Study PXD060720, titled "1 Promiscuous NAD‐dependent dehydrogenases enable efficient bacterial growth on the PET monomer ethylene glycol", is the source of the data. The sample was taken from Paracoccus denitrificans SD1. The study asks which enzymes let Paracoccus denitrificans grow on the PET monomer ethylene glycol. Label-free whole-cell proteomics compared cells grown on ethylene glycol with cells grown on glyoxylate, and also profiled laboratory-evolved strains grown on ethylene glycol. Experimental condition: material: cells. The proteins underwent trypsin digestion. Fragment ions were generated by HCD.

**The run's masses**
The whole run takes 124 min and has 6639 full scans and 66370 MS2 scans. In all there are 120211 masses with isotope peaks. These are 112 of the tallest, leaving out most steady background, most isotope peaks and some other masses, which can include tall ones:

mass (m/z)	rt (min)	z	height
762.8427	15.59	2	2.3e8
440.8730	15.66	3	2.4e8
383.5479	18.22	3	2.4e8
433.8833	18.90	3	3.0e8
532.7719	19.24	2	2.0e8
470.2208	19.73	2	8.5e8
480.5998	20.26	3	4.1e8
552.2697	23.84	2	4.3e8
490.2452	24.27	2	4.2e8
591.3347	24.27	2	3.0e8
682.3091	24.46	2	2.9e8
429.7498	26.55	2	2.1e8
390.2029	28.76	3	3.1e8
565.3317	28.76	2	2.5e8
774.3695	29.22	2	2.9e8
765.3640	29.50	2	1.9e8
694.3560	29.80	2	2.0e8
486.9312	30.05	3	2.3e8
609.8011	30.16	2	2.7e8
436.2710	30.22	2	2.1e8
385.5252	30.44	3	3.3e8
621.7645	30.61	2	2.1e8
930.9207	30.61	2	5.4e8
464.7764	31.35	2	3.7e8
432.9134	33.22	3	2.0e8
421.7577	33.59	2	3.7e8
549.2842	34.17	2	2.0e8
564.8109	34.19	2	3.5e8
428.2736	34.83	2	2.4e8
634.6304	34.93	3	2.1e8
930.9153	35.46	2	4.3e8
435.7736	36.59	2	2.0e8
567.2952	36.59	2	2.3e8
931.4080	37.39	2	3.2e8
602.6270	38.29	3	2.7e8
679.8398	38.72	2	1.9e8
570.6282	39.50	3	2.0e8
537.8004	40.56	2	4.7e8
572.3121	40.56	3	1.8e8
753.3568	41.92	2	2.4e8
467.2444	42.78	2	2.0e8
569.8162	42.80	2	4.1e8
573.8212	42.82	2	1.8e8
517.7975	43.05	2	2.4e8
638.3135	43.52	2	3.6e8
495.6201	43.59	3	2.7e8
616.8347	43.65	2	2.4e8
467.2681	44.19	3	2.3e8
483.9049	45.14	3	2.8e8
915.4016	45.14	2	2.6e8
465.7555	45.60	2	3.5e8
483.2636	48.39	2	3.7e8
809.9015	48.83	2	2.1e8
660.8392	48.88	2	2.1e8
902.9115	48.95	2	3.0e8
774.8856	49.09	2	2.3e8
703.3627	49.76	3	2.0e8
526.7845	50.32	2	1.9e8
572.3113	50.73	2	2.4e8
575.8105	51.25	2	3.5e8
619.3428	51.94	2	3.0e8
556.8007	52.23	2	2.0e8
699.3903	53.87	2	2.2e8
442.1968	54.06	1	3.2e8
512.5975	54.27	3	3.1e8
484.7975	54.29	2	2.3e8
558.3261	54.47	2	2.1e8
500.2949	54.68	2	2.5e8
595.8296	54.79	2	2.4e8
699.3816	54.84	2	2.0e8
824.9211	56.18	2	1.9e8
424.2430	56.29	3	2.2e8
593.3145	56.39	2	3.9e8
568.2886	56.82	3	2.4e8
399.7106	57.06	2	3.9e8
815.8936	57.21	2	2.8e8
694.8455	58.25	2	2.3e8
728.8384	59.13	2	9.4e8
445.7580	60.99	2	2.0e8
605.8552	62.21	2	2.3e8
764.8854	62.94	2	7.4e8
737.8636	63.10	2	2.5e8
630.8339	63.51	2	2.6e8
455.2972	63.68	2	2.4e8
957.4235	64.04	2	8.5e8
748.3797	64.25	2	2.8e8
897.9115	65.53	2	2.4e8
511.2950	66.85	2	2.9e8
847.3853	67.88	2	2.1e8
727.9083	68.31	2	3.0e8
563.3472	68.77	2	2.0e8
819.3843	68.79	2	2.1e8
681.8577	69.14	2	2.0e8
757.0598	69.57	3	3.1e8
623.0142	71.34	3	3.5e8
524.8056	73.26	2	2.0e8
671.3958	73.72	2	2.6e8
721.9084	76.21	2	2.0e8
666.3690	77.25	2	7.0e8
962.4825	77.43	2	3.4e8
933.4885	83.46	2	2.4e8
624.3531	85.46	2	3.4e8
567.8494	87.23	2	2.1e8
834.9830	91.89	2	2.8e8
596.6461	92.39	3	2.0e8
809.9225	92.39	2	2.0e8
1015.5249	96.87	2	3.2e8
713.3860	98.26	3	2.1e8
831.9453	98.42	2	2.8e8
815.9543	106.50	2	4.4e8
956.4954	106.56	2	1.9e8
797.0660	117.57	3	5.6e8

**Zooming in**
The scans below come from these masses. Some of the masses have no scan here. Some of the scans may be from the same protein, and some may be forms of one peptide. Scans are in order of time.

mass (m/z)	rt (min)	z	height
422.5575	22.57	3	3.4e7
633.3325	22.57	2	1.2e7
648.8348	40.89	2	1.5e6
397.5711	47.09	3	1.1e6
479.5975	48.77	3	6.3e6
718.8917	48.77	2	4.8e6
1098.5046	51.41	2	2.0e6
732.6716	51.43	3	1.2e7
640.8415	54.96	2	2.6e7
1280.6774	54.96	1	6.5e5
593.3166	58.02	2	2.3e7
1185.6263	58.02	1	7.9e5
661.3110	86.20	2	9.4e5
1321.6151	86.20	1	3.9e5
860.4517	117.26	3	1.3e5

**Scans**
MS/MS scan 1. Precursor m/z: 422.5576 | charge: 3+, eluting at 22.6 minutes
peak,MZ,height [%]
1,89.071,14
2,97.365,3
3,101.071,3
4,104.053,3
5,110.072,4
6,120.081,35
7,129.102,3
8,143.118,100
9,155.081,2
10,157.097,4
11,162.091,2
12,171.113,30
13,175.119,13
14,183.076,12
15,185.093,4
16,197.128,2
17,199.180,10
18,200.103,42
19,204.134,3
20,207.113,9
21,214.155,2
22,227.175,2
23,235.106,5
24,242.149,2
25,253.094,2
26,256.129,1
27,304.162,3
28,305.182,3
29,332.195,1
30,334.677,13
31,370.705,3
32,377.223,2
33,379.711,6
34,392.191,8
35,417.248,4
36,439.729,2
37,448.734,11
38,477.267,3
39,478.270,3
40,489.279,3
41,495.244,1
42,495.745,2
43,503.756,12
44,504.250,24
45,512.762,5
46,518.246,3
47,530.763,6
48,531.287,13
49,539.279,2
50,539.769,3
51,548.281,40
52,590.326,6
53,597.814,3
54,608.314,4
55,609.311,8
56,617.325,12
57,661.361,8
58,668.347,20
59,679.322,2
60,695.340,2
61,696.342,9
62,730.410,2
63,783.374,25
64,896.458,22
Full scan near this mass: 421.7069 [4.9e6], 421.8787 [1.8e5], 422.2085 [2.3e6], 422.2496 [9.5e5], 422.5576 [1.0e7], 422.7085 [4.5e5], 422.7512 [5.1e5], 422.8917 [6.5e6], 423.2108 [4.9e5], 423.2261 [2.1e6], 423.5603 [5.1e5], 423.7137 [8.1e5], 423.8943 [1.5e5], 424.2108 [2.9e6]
Fragment assignments: 175.119 [y1 +R]; 304.162 [y2 +E]; 417.248 [y3 +L]; 531.287 [y4 +N]; 668.347 [y5 +H]; 334.677 [y5^2+]; 783.374 [y6 +D]; 392.191 [y6^2+]; 896.458 [y7 +I]; 448.734 [y7^2+]; 512.762 [y8^2+ +Q]; 548.281 [y9^2+ +A]; 597.814 [y10^2+ +V]; 171.113 [b2 +AV]; 242.149 [b3 +A]; 439.729 [y7-H2O^2+]; 503.756 [y8-H2O^2+]; 504.250 [y8-NH3^2+]; 539.279 [y9-H2O^2+]; 539.769 [y9-NH3^2+]; 143.118 [a2]; 214.155 [a3]; 200.103 [int. AQ]; 253.094 [int. DH]; 101.071 [imm. Q]; 110.072 [imm. H]
Suggested sequence: AVAQIDHNLER
Match confidence: 0.99
Runners-up: none found

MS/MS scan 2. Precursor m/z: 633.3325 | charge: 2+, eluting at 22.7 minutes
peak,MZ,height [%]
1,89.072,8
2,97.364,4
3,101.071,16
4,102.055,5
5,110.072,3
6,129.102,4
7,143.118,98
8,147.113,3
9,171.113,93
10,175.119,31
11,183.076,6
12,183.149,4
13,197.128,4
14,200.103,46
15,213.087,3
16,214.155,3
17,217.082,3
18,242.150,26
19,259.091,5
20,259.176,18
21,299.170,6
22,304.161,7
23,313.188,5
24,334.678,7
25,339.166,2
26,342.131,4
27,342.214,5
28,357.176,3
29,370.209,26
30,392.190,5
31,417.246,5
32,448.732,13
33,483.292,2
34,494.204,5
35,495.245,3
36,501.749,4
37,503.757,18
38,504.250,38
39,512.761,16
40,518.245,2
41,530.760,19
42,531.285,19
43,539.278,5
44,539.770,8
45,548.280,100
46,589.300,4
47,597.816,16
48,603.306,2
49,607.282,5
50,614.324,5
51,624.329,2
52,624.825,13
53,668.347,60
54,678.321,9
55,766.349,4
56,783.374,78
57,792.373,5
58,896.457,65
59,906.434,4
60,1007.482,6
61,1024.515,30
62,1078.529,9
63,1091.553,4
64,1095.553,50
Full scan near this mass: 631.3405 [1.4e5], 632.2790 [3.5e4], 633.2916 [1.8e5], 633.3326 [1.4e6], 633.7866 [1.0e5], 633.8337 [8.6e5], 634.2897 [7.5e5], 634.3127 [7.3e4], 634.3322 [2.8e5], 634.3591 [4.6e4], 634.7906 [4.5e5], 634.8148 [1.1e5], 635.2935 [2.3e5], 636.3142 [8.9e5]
The same neutral mass as scan 1, in a different charge state and at about the same time. The peaks in common include that scan's y5^2+, y6, y6^2+, y7, y7^2+, y8^2+, y9^2+ and y10^2+.
Fragment assignments: 175.119 [y1 +R]; 304.161 [y2 +E]; 417.246 [y3 +L]; 531.285 [y4 +N]; 668.347 [y5 +H]; 334.678 [y5^2+]; 783.374 [y6 +D]; 392.190 [y6^2+]; 896.457 [y7 +I]; 448.732 [y7^2+]; 1024.515 [y8 +Q]; 512.761 [y8^2+]; 1095.553 [y9 +A]; 548.280 [y9^2+]; 597.816 [y10^2+ +V]; 171.113 [b2 +AV]; 242.150 [b3 +A]; 370.209 [b4 +Q]; 483.292 [b5 +I]; 1091.553 [b10]; 766.349 [y6-NH3]; 1007.482 [y8-NH3]; 503.757 [y8-H2O^2+]; 504.250 [y8-NH3^2+]; 1078.529 [y9-NH3]; 539.278 [y9-H2O^2+]; 539.770 [y9-NH3^2+]; 589.300 [y10-NH3^2+]; 143.118 [a2]; 214.155 [a3]; 342.214 [a4]; 624.329 [p-H2O^2+]; 624.825 [p-NH3^2+]; 200.103 [int. AQ]; 299.170 [int. VAQ]; 313.188 [int. AQI]; 357.176 [int. QID]; 101.071 [imm. Q]; 102.055 [imm. E]; 110.072 [imm. H]
Suggested sequence: AVAQIDHNLER
Match confidence: 0.99
Runners-up: none found

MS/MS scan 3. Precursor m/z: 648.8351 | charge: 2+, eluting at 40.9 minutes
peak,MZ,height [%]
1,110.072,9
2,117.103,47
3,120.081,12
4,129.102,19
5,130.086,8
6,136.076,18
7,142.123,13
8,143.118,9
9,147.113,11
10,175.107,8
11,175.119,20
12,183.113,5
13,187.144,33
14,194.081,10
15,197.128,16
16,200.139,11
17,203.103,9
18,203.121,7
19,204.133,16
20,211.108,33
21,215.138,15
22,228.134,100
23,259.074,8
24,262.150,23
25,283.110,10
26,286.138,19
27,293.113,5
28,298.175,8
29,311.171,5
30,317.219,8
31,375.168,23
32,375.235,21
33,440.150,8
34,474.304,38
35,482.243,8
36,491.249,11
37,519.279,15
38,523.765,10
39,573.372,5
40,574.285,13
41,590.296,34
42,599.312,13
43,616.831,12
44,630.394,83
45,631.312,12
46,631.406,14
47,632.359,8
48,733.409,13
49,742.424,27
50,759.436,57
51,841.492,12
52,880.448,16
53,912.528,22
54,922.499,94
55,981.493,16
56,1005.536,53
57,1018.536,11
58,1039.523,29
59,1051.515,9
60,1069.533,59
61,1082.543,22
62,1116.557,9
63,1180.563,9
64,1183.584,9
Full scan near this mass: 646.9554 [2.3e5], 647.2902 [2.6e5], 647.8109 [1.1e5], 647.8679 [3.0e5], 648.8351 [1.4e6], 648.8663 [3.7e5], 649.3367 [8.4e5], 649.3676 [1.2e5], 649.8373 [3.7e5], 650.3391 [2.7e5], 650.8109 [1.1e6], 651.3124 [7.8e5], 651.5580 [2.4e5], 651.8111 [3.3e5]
Fragment assignments: 147.113 [y1 +K]; 204.133 [y2 +G]; 317.219 [y3 +L]; 519.279 [y5 +SD]; 632.359 [y6 +L]; 733.409 [y7 +T]; 880.448 [y8 +M[+15.9949]]; 981.493 [y9 +T]; 491.249 [y9^2+]; 1082.543 [y10 +T]; 1183.584 [y11 +T]; 215.138 [b2 +IT]; 129.102 [y1-H2O]; 130.086 [y1-NH3]; 482.243 [y9-H2O^2+]; 1018.536 [y10-CH4SO]; 197.128 [b2-H2O]; 298.175 [b3-H2O]; 187.144 [a2]
Suggested sequence: ITTTM[+15.9949]TLSDLGK
Match confidence: 0.90
Runners-up: none found
Probably mixed in: VQM[+15.9949]YEGVVISR, charge 2, m/z 648.84; its peaks: 175.119 [y1]; 228.134 [b2]; 262.150 [y2]; 375.168 [b3]; 375.235 [y3]; 474.304 [y4]; 573.372 [y5]; 630.394 [y6]; 759.436 [y7]; 922.499 [y8]; 1069.533 [y9]

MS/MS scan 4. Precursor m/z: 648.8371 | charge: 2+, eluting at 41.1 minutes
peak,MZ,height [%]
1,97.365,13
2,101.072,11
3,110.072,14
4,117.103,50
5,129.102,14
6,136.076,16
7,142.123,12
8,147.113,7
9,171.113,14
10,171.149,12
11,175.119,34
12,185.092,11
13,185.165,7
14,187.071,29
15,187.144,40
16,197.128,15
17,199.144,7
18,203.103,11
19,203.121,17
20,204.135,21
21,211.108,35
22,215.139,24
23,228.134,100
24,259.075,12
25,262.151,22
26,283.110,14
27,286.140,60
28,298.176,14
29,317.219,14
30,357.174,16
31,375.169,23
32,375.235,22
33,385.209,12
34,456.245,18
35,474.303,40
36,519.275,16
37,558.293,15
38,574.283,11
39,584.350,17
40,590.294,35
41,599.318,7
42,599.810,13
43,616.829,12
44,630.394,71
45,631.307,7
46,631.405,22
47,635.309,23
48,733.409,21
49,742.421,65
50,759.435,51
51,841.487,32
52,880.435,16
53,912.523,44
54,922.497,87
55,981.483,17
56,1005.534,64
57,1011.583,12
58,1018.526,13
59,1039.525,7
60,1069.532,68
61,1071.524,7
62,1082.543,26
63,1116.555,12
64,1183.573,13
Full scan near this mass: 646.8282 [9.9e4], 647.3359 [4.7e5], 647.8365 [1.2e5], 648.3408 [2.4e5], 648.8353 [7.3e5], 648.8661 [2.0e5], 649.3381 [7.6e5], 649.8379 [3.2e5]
Same precursor as scan 3 and at about the same time. Shared peaks include that scan's y2, y3, y5, y7, y8, y9, y10 and y11.
Fragment assignments: 147.113 [y1 +K]; 204.135 [y2 +G]; 317.219 [y3 +L]; 519.275 [y5 +SD]; 733.409 [y7 +TL]; 880.435 [y8 +M[+15.9949]]; 981.483 [y9 +T]; 1082.543 [y10 +T]; 1183.573 [y11 +T]; 215.139 [b2 +IT]; 129.102 [y1-H2O]; 197.128 [b2-H2O]; 298.176 [b3-H2O]; 187.144 [a2]
Suggested sequence: ITTTM[+15.9949]TLSDLGK
Match confidence: 0.99
Runners-up: none found
Probably mixed in: VQM[+15.9949]YEGVVISR, charge 2, m/z 648.84; its peaks: 175.119 [y1]; 228.134 [b2]; 262.151 [y2]; 375.169 [b3]; 375.235 [y3]; 474.303 [y4]; 630.394 [y6]; 759.435 [y7]; 922.497 [y8]; 1069.532 [y9]

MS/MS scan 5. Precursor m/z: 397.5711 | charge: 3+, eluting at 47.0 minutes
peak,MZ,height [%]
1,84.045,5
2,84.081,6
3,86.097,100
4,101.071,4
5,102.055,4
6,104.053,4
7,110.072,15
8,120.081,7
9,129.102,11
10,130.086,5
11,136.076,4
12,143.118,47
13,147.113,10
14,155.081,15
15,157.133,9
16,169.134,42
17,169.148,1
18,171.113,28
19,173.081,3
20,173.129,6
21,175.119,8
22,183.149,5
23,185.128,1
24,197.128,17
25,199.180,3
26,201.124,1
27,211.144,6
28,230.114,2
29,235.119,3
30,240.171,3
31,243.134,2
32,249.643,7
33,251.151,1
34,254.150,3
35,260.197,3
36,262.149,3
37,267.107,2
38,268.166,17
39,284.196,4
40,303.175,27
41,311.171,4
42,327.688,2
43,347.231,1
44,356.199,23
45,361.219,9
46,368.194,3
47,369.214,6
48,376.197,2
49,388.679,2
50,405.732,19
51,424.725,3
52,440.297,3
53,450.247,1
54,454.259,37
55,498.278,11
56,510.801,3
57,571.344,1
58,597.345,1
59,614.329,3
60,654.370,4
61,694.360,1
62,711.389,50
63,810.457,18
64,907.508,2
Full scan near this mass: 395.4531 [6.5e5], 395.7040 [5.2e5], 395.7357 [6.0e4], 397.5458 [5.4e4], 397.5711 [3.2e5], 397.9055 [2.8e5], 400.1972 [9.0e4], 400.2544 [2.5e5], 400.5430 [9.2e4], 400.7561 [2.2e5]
Fragment assignments: 175.119 [y1 +R]; 262.149 [y2 +S]; 361.219 [y3 +V]; 498.278 [y4 +H]; 249.643 [y4^2+]; 597.345 [y5 +V]; 654.370 [y6 +G]; 327.688 [y6^2+]; 711.389 [y7 +G]; 356.199 [y7^2+]; 810.457 [y8 +V]; 405.732 [y8^2+]; 907.508 [y9 +P]; 454.259 [y9^2+]; 303.175 [y9^3+]; 510.801 [y10^2+ +L]; 171.113 [b2 +GI]; 284.196 [b3 +L]; 694.360 [y7-NH3]; 143.118 [a2]; 169.134 [int. PV-CO]; 183.149 [int. LP-CO]; 197.128 [int. PV]; 211.144 [int. LP]; 254.150 [int. PVG]; 311.171 [int. PVGG]; 86.097 [imm. L/I]; 110.072 [imm. H]
Suggested sequence: GILPVGGVHVSR
Match confidence: 0.99
Runners-up: none found

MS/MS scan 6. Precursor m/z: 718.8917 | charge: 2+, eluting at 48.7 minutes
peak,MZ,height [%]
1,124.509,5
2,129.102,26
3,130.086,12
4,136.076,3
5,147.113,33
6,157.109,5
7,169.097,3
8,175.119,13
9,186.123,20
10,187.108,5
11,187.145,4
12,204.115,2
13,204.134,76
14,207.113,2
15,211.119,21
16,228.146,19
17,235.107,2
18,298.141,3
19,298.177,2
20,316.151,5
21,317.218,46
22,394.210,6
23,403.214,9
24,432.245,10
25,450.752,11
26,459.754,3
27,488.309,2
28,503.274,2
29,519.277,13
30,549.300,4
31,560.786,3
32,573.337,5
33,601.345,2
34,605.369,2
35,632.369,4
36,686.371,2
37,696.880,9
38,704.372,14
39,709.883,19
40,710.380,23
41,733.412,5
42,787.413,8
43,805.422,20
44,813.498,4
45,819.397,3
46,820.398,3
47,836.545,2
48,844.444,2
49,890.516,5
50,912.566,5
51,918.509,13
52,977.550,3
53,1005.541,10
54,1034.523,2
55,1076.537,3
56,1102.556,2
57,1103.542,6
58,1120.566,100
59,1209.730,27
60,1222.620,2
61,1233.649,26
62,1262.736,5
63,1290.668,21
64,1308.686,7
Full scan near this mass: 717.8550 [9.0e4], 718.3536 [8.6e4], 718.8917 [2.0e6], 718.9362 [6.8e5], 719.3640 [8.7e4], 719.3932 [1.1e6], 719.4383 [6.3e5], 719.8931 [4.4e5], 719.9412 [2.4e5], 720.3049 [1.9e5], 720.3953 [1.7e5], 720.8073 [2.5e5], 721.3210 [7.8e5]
Against scan 4, the neutral mass is about 140.11 Da heavier. Recurring here: that scan's y1, y2, y3, y5 and y7.
Fragment assignments: 147.113 [y1 +K]; 204.134 [y2 +G]; 317.218 [y3 +L]; 432.245 [y4 +D]; 519.277 [y5 +S]; 632.369 [y6 +L]; 733.412 [y7 +T]; 573.337 [b5]; 704.372 [b6 +M]; 805.422 [b7 +T]; 403.214 [b7^2+]; 918.509 [b8 +L]; 459.754 [b8^2+]; 1005.541 [b9 +S]; 503.274 [b9^2+]; 1120.566 [b10 +D]; 560.786 [b10^2+]; 1233.649 [b11 +L]; 1290.668 [b12 +G]; 129.102 [y1-H2O]; 130.086 [y1-NH3]; 186.123 [y2-H2O]; 187.108 [y2-NH3]; 686.371 [b6-H2O]; 787.413 [b7-H2O]; 394.210 [b7-H2O^2+]; 450.752 [b8-H2O^2+]; 1102.556 [b10-H2O]; 1103.542 [b10-NH3]; 890.516 [a8]; 977.550 [a9]; 709.883 [p-H2O^2+]; 710.380 [p-NH3^2+]; 298.141 [int. LSD-H2O]; 316.151 [int. LSD]
Suggested sequence: RITTTMTLSDLGK
Match confidence: 0.99
Runners-up: none found
Probably mixed in: ARPSIVIVGQGAIR, charge 2, m/z 718.94; its peaks: 175.119 [y1]; 228.146 [b2]; 601.345 [y6]; 813.498 [y8]; 912.566 [y9]; 1209.730 [y12]

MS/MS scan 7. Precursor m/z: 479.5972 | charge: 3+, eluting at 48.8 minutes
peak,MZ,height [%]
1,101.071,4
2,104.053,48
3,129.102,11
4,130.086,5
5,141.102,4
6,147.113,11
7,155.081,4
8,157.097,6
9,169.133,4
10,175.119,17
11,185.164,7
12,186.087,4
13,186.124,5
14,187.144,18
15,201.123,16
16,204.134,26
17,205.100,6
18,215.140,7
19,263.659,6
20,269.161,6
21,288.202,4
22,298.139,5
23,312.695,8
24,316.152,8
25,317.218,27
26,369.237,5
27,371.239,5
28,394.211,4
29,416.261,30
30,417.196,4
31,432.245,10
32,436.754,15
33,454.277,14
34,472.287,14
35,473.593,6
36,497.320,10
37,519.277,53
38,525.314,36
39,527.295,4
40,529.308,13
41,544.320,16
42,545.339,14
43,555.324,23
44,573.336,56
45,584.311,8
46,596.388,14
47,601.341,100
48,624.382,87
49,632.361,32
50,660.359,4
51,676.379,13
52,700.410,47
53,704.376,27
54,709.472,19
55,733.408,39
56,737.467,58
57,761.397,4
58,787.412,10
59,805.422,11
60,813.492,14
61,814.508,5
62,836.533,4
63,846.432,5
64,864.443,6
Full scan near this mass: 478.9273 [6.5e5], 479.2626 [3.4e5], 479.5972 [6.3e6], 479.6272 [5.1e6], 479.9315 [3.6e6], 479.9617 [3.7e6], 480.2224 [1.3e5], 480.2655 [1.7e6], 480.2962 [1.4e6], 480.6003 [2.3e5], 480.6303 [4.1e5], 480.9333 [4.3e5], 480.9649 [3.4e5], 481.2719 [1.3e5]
Same neutral mass as scan 6, at another charge and at about the same time. Recurring here: scan 6's b7, y1, y2, y3, y4, y5, y6 and y7.
Fragment assignments: 147.113 [y1 +K]; 204.134 [y2 +G]; 317.218 [y3 +L]; 432.245 [y4 +D]; 519.277 [y5 +S]; 632.361 [y6 +L]; 733.408 [y7 +T]; 864.443 [y8 +M]; 371.239 [b3 +RIT]; 186.124 [b3^2+]; 472.287 [b4 +T]; 573.336 [b5 +T]; 704.376 [b6 +M]; 805.422 [b7 +T]; 129.102 [y1-H2O]; 130.086 [y1-NH3]; 846.432 [y8-H2O]; 454.277 [b4-H2O]; 555.324 [b5-H2O]; 787.412 [b7-H2O]; 394.211 [b7-H2O^2+]; 545.339 [a5]; 676.379 [a6]; 473.593 [p-H2O^3+]; 187.144 [int. IT-CO]; 201.123 [int. LS]; 215.140 [int. IT]; 298.139 [int. LSD-H2O]; 316.152 [int. LSD]; 417.196 [int. TLSD]; 104.053 [imm. M]
Suggested sequence: RITTTMTLSDLGK
Match confidence: 0.99
Runners-up: none found
Probably mixed in: ARPSIVIVGQGAIR, charge 3, m/z 479.63; its peaks: 175.119 [y1]; 288.202 [y2]; 416.261 [y4]; 525.314 [b5]; 544.320 [y5]; 601.341 [y6]; 624.382 [b6]; 700.410 [y7]; 737.467 [b7]; 813.492 [y8]; 836.533 [b8]

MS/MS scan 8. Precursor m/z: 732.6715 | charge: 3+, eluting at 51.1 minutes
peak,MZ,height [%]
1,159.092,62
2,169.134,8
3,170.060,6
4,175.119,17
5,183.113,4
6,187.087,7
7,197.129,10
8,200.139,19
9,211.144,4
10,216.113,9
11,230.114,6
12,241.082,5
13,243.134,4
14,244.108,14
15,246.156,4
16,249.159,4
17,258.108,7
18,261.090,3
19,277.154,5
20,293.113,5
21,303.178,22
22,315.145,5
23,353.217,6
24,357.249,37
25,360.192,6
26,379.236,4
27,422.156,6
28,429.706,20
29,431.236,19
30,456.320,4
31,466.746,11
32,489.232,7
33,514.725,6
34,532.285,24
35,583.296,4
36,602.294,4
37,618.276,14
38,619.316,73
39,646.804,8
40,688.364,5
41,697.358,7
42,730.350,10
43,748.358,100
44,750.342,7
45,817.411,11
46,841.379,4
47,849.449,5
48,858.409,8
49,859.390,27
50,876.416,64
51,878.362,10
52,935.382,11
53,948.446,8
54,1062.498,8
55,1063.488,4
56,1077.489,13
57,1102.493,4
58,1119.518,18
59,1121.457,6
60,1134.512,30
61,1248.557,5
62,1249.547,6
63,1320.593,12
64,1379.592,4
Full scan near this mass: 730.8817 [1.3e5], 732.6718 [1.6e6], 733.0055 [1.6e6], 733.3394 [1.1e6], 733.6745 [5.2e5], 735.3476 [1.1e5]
Fragment assignments: 175.119 [y1 +R]; 246.156 [y2 +A]; 303.178 [y3 +G]; 431.236 [y4 +Q]; 532.285 [y5 +T]; 619.316 [y6 +S]; 748.358 [y7 +E]; 876.416 [y8 +Q]; 1062.498 [y9 +W]; 1119.518 [y10 +G]; 1248.557 [y11 +E]; 1379.592 [y12 +M]; 200.139 [b2 +AK]; 688.364 [b6]; 817.411 [b7 +E]; 948.446 [b8 +M]; 1077.489 [b9 +E]; 1134.512 [b10 +G]; 1320.593 [b11 +W]; 602.294 [y6-NH3]; 730.350 [y7-H2O]; 858.409 [y8-H2O]; 859.390 [y8-NH3]; 429.706 [y8-H2O^2+]; 1102.493 [y10-NH3]; 183.113 [b2-NH3]; 379.236 [b4-NH3]; 169.134 [int. PV-CO]; 197.129 [int. PV]; 216.113 [int. GW-CO]; 230.114 [int. TQ]; 244.108 [int. GW]; 258.108 [int. QE]; 261.090 [int. EM]; 293.113 [int. YE]; 315.145 [int. WQ]; 360.192 [int. PVY]; 422.156 [int. YEE]; 489.232 [int. PVYE]; 618.276 [int. PVYEE]; 159.092 [imm. W]
Suggested sequence: AKPVYEEMEGWQESTQGAR
Match confidence: 0.99
Runners-up: none found

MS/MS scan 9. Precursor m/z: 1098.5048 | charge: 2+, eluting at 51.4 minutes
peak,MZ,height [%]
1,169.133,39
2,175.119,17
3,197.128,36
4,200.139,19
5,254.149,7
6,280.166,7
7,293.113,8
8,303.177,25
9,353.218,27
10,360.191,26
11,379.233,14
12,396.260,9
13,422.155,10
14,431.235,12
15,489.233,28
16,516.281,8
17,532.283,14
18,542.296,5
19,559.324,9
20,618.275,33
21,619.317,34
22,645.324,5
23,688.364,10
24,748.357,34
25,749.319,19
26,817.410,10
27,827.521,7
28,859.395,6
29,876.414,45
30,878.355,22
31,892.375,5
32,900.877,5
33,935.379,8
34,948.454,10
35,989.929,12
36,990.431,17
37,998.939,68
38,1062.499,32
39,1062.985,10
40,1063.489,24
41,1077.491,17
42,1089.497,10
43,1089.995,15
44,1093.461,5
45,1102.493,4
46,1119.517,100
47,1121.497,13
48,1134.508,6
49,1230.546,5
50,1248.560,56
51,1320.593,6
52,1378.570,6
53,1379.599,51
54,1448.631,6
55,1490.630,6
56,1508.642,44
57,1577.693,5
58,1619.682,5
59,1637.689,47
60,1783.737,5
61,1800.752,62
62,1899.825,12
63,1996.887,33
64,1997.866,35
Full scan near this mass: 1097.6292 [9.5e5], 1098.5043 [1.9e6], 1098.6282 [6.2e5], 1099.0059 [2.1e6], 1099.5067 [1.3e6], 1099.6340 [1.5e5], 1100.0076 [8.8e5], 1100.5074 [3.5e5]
The same neutral mass as scan 8, in a different charge state and at about the same time. Shared peaks include that scan's y5, y6, y7, y8, y9, y10, y11 and y12.
Fragment assignments: 175.119 [y1 +R]; 303.177 [y3 +GA]; 431.235 [y4 +Q]; 532.283 [y5 +T]; 619.317 [y6 +S]; 748.357 [y7 +E]; 876.414 [y8 +Q]; 1062.499 [y9 +W]; 1119.517 [y10 +G]; 1248.560 [y11 +E]; 1379.599 [y12 +M]; 1508.642 [y13 +E]; 1637.689 [y14 +E]; 1800.752 [y15 +Y]; 900.877 [y15^2+]; 1899.825 [y16 +V]; 1996.887 [y17 +P]; 998.939 [y17^2+]; 1062.985 [y18^2+ +K]; 200.139 [b2 +AK]; 396.260 [b4 +PV]; 559.324 [b5 +Y]; 688.364 [b6 +E]; 817.410 [b7 +E]; 948.454 [b8 +M]; 1077.491 [b9 +E]; 1134.508 [b10 +G]; 1320.593 [b11 +W]; 1577.693 [b13 +QE]; 859.395 [y8-NH3]; 1102.493 [y10-NH3]; 1230.546 [y11-H2O]; 1490.630 [y13-H2O]; 1619.682 [y14-H2O]; 1783.737 [y15-NH3]; 989.929 [y17-H2O^2+]; 990.431 [y17-NH3^2+]; 280.166 [b3-NH3]; 379.233 [b4-NH3]; 542.296 [b5-NH3]; 1089.497 [p-H2O^2+]; 1089.995 [p-NH3^2+]; 169.133 [int. PV-CO]; 197.128 [int. PV]; 293.113 [int. YE]; 360.191 [int. PVY]; 422.155 [int. YEE]; 489.233 [int. PVYE]; 618.275 [int. PVYEE]; 749.319 [int. PVYEEM]; 1063.489 [y18^2+ M+1]
Suggested sequence: AKPVYEEMEGWQESTQGAR
Match confidence: 0.99
Runners-up: none found

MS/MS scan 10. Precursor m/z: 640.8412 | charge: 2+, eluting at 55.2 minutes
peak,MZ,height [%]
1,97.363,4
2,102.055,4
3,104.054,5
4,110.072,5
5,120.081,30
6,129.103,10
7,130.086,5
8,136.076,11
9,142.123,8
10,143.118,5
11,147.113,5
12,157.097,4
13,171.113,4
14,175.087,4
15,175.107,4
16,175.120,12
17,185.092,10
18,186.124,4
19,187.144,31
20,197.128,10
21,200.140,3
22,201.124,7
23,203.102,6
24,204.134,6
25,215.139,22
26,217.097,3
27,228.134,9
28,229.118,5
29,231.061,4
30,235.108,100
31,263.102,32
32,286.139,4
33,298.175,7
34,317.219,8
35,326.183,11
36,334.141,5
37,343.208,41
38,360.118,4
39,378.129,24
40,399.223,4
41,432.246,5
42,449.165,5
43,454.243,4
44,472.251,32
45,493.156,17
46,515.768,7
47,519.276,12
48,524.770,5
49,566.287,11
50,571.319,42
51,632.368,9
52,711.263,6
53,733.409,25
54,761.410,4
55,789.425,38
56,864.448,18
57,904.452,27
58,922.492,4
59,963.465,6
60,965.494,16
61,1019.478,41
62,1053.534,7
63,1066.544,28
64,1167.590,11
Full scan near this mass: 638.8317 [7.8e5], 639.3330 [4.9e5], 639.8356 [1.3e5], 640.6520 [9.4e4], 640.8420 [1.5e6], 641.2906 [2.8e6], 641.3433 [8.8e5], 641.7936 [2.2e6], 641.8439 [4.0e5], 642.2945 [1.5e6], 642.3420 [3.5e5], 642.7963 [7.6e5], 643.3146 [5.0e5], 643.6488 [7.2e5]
Compared with scan 3, this peptide measures about 15.99 Da lighter. Recurring here: that scan's b2, y1, y2, y3, y5, y6 and y7. Shifted by that mass: scan 3's y8 to 864.448, y9 to 965.494, y10 to 1066.544, y11 to 1167.590.
Fragment assignments: 147.113 [y1 +K]; 204.134 [y2 +G]; 317.219 [y3 +L]; 432.246 [y4 +D]; 519.276 [y5 +S]; 632.368 [y6 +L]; 733.409 [y7 +T]; 864.448 [y8 +M]; 965.494 [y9 +T]; 1066.544 [y10 +T]; 1167.590 [y11 +T]; 215.139 [b2 +IT]; 129.103 [y1-H2O]; 130.086 [y1-NH3]; 186.124 [y2-H2O]; 524.770 [y10-H2O^2+]; 197.128 [b2-H2O]; 298.175 [b3-H2O]; 399.223 [b4-H2O]; 187.144 [a2]; 286.139 [int. DLG]; 334.141 [int. TTM]; 104.054 [imm. M]
Suggested sequence: ITTTMTLSDLGK
Match confidence: 0.99
Runners-up: none found
Probably mixed in: DFDDFAVEPAR, charge 2, m/z 641.29; its peaks: 175.120 [y1]; 263.102 [b2]; 343.208 [y3]; 378.129 [b3]; 472.251 [y4]; 493.156 [b4]; 571.319 [y5]; 711.263 [b6]; 789.425 [y7]; 904.452 [y8]; 1019.478 [y9]

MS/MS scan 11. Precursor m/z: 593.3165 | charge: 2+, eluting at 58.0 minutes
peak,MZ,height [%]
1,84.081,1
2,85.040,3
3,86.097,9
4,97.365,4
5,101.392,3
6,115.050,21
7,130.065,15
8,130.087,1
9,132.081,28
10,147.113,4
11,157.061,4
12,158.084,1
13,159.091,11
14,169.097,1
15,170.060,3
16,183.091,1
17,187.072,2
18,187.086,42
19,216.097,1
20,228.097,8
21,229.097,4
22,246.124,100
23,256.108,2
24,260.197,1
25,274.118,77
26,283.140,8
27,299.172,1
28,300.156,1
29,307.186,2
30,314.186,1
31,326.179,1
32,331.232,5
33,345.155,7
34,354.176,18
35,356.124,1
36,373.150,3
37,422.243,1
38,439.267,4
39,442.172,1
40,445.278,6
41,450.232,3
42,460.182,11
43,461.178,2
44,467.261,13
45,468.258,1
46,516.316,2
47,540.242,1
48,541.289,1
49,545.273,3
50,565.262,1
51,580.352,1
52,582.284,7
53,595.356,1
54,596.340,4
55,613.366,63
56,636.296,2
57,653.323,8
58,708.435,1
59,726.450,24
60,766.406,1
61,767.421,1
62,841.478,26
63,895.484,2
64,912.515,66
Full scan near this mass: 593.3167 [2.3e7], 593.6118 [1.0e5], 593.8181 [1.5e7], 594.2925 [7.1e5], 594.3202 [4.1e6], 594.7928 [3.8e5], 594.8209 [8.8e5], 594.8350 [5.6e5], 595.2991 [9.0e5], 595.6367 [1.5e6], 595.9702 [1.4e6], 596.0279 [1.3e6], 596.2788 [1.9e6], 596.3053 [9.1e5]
Fragment assignments: 147.113 [y1 +K]; 260.197 [y2 +I]; 331.232 [y3 +A]; 445.278 [y4 +N]; 516.316 [y5 +A]; 613.366 [y6 +P]; 307.186 [y6^2+]; 726.450 [y7 +L]; 841.478 [y8 +D]; 912.515 [y9 +A]; 274.118 [b2 +SW]; 345.155 [b3 +A]; 460.182 [b4 +D]; 130.087 [y1-NH3]; 596.340 [y6-NH3]; 895.484 [y9-NH3]; 541.289 [y10-NH3^2+]; 256.108 [b2-H2O]; 442.172 [b4-H2O]; 246.124 [a2]; 169.097 [int. PA]; 187.072 [int. AD]; 283.140 [int. PAN]; 299.172 [int. NAI]; 300.156 [int. ADL]; 354.176 [int. PANA]; 373.150 [int. WAD]; 467.261 [int. PANAI]; 84.081 [imm. K-NH3]; 86.097 [imm. L/I]; 159.091 [imm. W]
Suggested sequence: SWADLPANAIK
Match confidence: 0.99
Runners-up: none found

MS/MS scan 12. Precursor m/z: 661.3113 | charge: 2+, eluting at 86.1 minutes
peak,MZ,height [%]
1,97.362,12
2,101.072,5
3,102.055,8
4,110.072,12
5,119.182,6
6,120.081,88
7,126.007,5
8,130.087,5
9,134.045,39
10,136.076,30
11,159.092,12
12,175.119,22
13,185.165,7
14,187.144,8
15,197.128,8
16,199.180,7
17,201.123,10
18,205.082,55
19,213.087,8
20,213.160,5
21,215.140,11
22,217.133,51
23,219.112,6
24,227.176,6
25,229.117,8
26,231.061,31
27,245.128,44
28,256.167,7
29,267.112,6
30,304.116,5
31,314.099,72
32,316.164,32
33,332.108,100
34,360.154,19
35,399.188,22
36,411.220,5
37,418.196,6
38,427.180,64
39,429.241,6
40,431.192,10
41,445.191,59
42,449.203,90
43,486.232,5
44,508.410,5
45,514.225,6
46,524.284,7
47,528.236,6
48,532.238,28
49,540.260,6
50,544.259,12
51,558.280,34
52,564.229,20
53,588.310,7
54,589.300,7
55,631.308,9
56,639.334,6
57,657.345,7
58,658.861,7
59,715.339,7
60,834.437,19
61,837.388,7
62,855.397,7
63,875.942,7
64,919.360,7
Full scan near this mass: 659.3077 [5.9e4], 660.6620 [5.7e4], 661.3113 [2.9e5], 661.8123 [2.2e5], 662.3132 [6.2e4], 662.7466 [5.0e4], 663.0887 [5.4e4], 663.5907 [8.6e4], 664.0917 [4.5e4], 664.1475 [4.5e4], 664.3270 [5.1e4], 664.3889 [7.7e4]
Fragment assignments: 134.045 [y1 +D]; 205.082 [y2 +A]; 449.203 [y4 +PF]; 564.229 [y5 +D]; 231.061 [b2 +DD]; 332.108 [b3 +T]; 445.191 [b4 +I]; 558.280 [b5 +L]; 657.345 [b6 +V]; 431.192 [y4-H2O]; 314.099 [b3-H2O]; 427.180 [b4-H2O]; 639.334 [b6-H2O]; 304.116 [a3]; 185.165 [int. LV-CO]; 187.144 [int. TI-CO]; 197.128 [int. TI-H2O]; 199.180 [int. IL-CO]; 201.123 [int. VT]; 213.087 [int. DP]; 213.160 [int. LV]; 215.140 [int. TI]; 217.133 [int. PF-CO]; 219.112 [int. FA]; 227.176 [int. IL]; 245.128 [int. PF]; 316.164 [int. PFA]; 360.154 [int. DPF]; 120.081 [imm. F]
Suggested sequence: DDTILVTDPFAD
Match confidence: 0.99
Runners-up: none found

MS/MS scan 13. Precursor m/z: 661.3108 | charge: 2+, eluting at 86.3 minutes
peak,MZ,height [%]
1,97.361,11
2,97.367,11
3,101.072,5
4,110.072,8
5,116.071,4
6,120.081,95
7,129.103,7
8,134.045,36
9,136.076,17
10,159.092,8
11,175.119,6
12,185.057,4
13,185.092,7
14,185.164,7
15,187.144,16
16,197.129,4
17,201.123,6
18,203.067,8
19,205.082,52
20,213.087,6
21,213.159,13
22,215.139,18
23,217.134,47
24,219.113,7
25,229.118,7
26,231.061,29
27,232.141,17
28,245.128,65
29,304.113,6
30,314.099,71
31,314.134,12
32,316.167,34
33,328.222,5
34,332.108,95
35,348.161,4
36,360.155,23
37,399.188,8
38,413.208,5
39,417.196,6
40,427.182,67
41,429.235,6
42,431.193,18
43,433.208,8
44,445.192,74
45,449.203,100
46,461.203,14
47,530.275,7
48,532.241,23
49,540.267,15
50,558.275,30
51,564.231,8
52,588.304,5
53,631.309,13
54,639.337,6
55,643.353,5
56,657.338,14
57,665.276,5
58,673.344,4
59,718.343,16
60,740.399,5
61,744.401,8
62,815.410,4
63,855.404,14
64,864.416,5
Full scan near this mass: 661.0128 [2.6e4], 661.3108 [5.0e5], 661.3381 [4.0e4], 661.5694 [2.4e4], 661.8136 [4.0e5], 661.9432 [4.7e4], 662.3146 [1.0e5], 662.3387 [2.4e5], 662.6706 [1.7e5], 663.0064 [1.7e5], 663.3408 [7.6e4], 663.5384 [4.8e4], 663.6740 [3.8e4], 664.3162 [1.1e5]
The same precursor as scan 12 and at about the same time. The peaks in common include scan 12's b3, b4, b5, b6, y1, y2, y4 and y5.
Fragment assignments: 134.045 [y1 +D]; 205.082 [y2 +A]; 449.203 [y4 +PF]; 564.231 [y5 +D]; 665.276 [y6 +T]; 231.061 [b2 +DD]; 332.108 [b3 +T]; 445.192 [b4 +I]; 558.275 [b5 +L]; 657.338 [b6 +V]; 431.193 [y4-H2O]; 314.099 [b3-H2O]; 427.182 [b4-H2O]; 540.267 [b5-H2O]; 639.337 [b6-H2O]; 855.404 [b8-H2O]; 203.067 [a2]; 304.113 [a3]; 417.196 [a4]; 185.092 [int. DP-CO]; 185.164 [int. LV-CO]; 187.144 [int. TI-CO]; 197.129 [int. TI-H2O]; 201.123 [int. VT]; 213.087 [int. DP]; 213.159 [int. LV]; 215.139 [int. TI]; 217.134 [int. PF-CO]; 219.113 [int. FA]; 245.128 [int. PF]; 314.134 [int. TDP]; 316.167 [int. PFA]; 328.222 [int. TIL]; 360.155 [int. DPF]; 429.235 [int. LVTD]; 461.203 [int. TDPF]; 120.081 [imm. F]
Suggested sequence: DDTILVTDPFAD
Match confidence: 0.99
Runners-up: none found

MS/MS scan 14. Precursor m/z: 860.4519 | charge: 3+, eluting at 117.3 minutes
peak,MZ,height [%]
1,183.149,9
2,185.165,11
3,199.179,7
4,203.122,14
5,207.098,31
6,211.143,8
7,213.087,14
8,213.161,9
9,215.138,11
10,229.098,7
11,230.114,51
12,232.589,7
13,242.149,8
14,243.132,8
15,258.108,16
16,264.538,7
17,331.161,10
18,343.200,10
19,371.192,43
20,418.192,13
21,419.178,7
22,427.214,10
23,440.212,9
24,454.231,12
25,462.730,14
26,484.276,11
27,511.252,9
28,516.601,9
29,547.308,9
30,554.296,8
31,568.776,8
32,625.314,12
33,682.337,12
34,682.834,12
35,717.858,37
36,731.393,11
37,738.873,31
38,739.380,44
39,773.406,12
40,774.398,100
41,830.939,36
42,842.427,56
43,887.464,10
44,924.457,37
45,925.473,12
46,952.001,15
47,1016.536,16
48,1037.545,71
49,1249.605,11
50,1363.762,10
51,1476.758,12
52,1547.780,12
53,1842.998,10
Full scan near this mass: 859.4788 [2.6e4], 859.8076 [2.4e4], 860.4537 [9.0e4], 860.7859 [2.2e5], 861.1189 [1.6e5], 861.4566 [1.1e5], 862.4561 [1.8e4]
Fragment assignments: 207.098 [y2 +TS]; 211.143 [b2 +IP]; 427.214 [b8^2+]; 924.457 [b9 +A]; 462.730 [b9^2+]; 1037.545 [b10 +L]; 1249.605 [b12 +PD]; 625.314 [b12^2+]; 1476.758 [b14 +VQ]; 738.873 [b14^2+]; 1547.780 [b15 +A]; 774.398 [b15^2+]; 830.939 [b16^2+ +L]; 887.464 [b17^2+ +L]; 418.192 [y4-H2O]; 419.178 [y4-NH3]; 183.149 [a2]; 213.087 [int. PD]; 215.138 [int. IT]; 230.114 [int. TQ]; 242.149 [int. LQ]; 243.132 [int. EI]; 258.108 [int. QE]; 331.161 [int. TQT]; 343.200 [int. ITQ]; 371.192 [int. LQE]; 440.212 [int. PDVQ]; 484.276 [int. LLQE]; 511.252 [int. PDVQA]; 739.380 [b14^2+ M+1]
Suggested sequence: IPADFTAHALPDVQALLQEITQTS
Match confidence: 0.90
Runners-up: none found

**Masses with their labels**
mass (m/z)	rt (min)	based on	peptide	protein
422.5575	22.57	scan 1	AVAQIDHNLER	3-hydroxyacyl-CoA dehydrogenase (A1B545)
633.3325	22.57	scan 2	AVAQIDHNLER	3-hydroxyacyl-CoA dehydrogenase (A1B545)
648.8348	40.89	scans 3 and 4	ITTTM[+15.9949]TLSDLGK	3-hydroxyacyl-CoA dehydrogenase (A1B545)
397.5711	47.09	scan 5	GILPVGGVHVSR	aat
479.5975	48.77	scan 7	RITTTMTLSDLGK	3-hydroxyacyl-CoA dehydrogenase (A1B545)
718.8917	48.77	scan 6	RITTTMTLSDLGK	3-hydroxyacyl-CoA dehydrogenase (A1B545)
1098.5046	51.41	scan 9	AKPVYEEMEGWQESTQGAR	purA
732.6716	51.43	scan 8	AKPVYEEMEGWQESTQGAR	purA
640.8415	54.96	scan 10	ITTTMTLSDLGK	3-hydroxyacyl-CoA dehydrogenase (A1B545)
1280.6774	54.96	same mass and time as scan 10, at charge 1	ITTTMTLSDLGK	3-hydroxyacyl-CoA dehydrogenase (A1B545)
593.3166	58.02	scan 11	SWADLPANAIK	purA
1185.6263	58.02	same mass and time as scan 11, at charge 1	SWADLPANAIK	purA
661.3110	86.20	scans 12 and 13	DDTILVTDPFAD	purA
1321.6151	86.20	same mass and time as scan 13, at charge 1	DDTILVTDPFAD	purA
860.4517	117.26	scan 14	IPADFTAHALPDVQALLQEITQTS	aat

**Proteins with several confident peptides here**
- Scans 1, 2, 3, 4, 6, 7 and 10: 3 peptides of 3-hydroxyacyl-CoA dehydrogenase (Pden_2552, A1B545). These scans cover residues 42-52 and 70-82 of its 291 residues.
- Scans 5 and 14: 2 peptides of Leucyl/phenylalanyl-tRNA--protein transferase (aat, A1B1I1). These scans cover residues 39-50 and 189-212 of its 212 residues.
- Scans 8, 9, 11, 12 and 13: 3 peptides of Adenylosuccinate synthetase (purA, A1AZM1). These scans cover residues 367-396 and 419-430 of its 430 residues.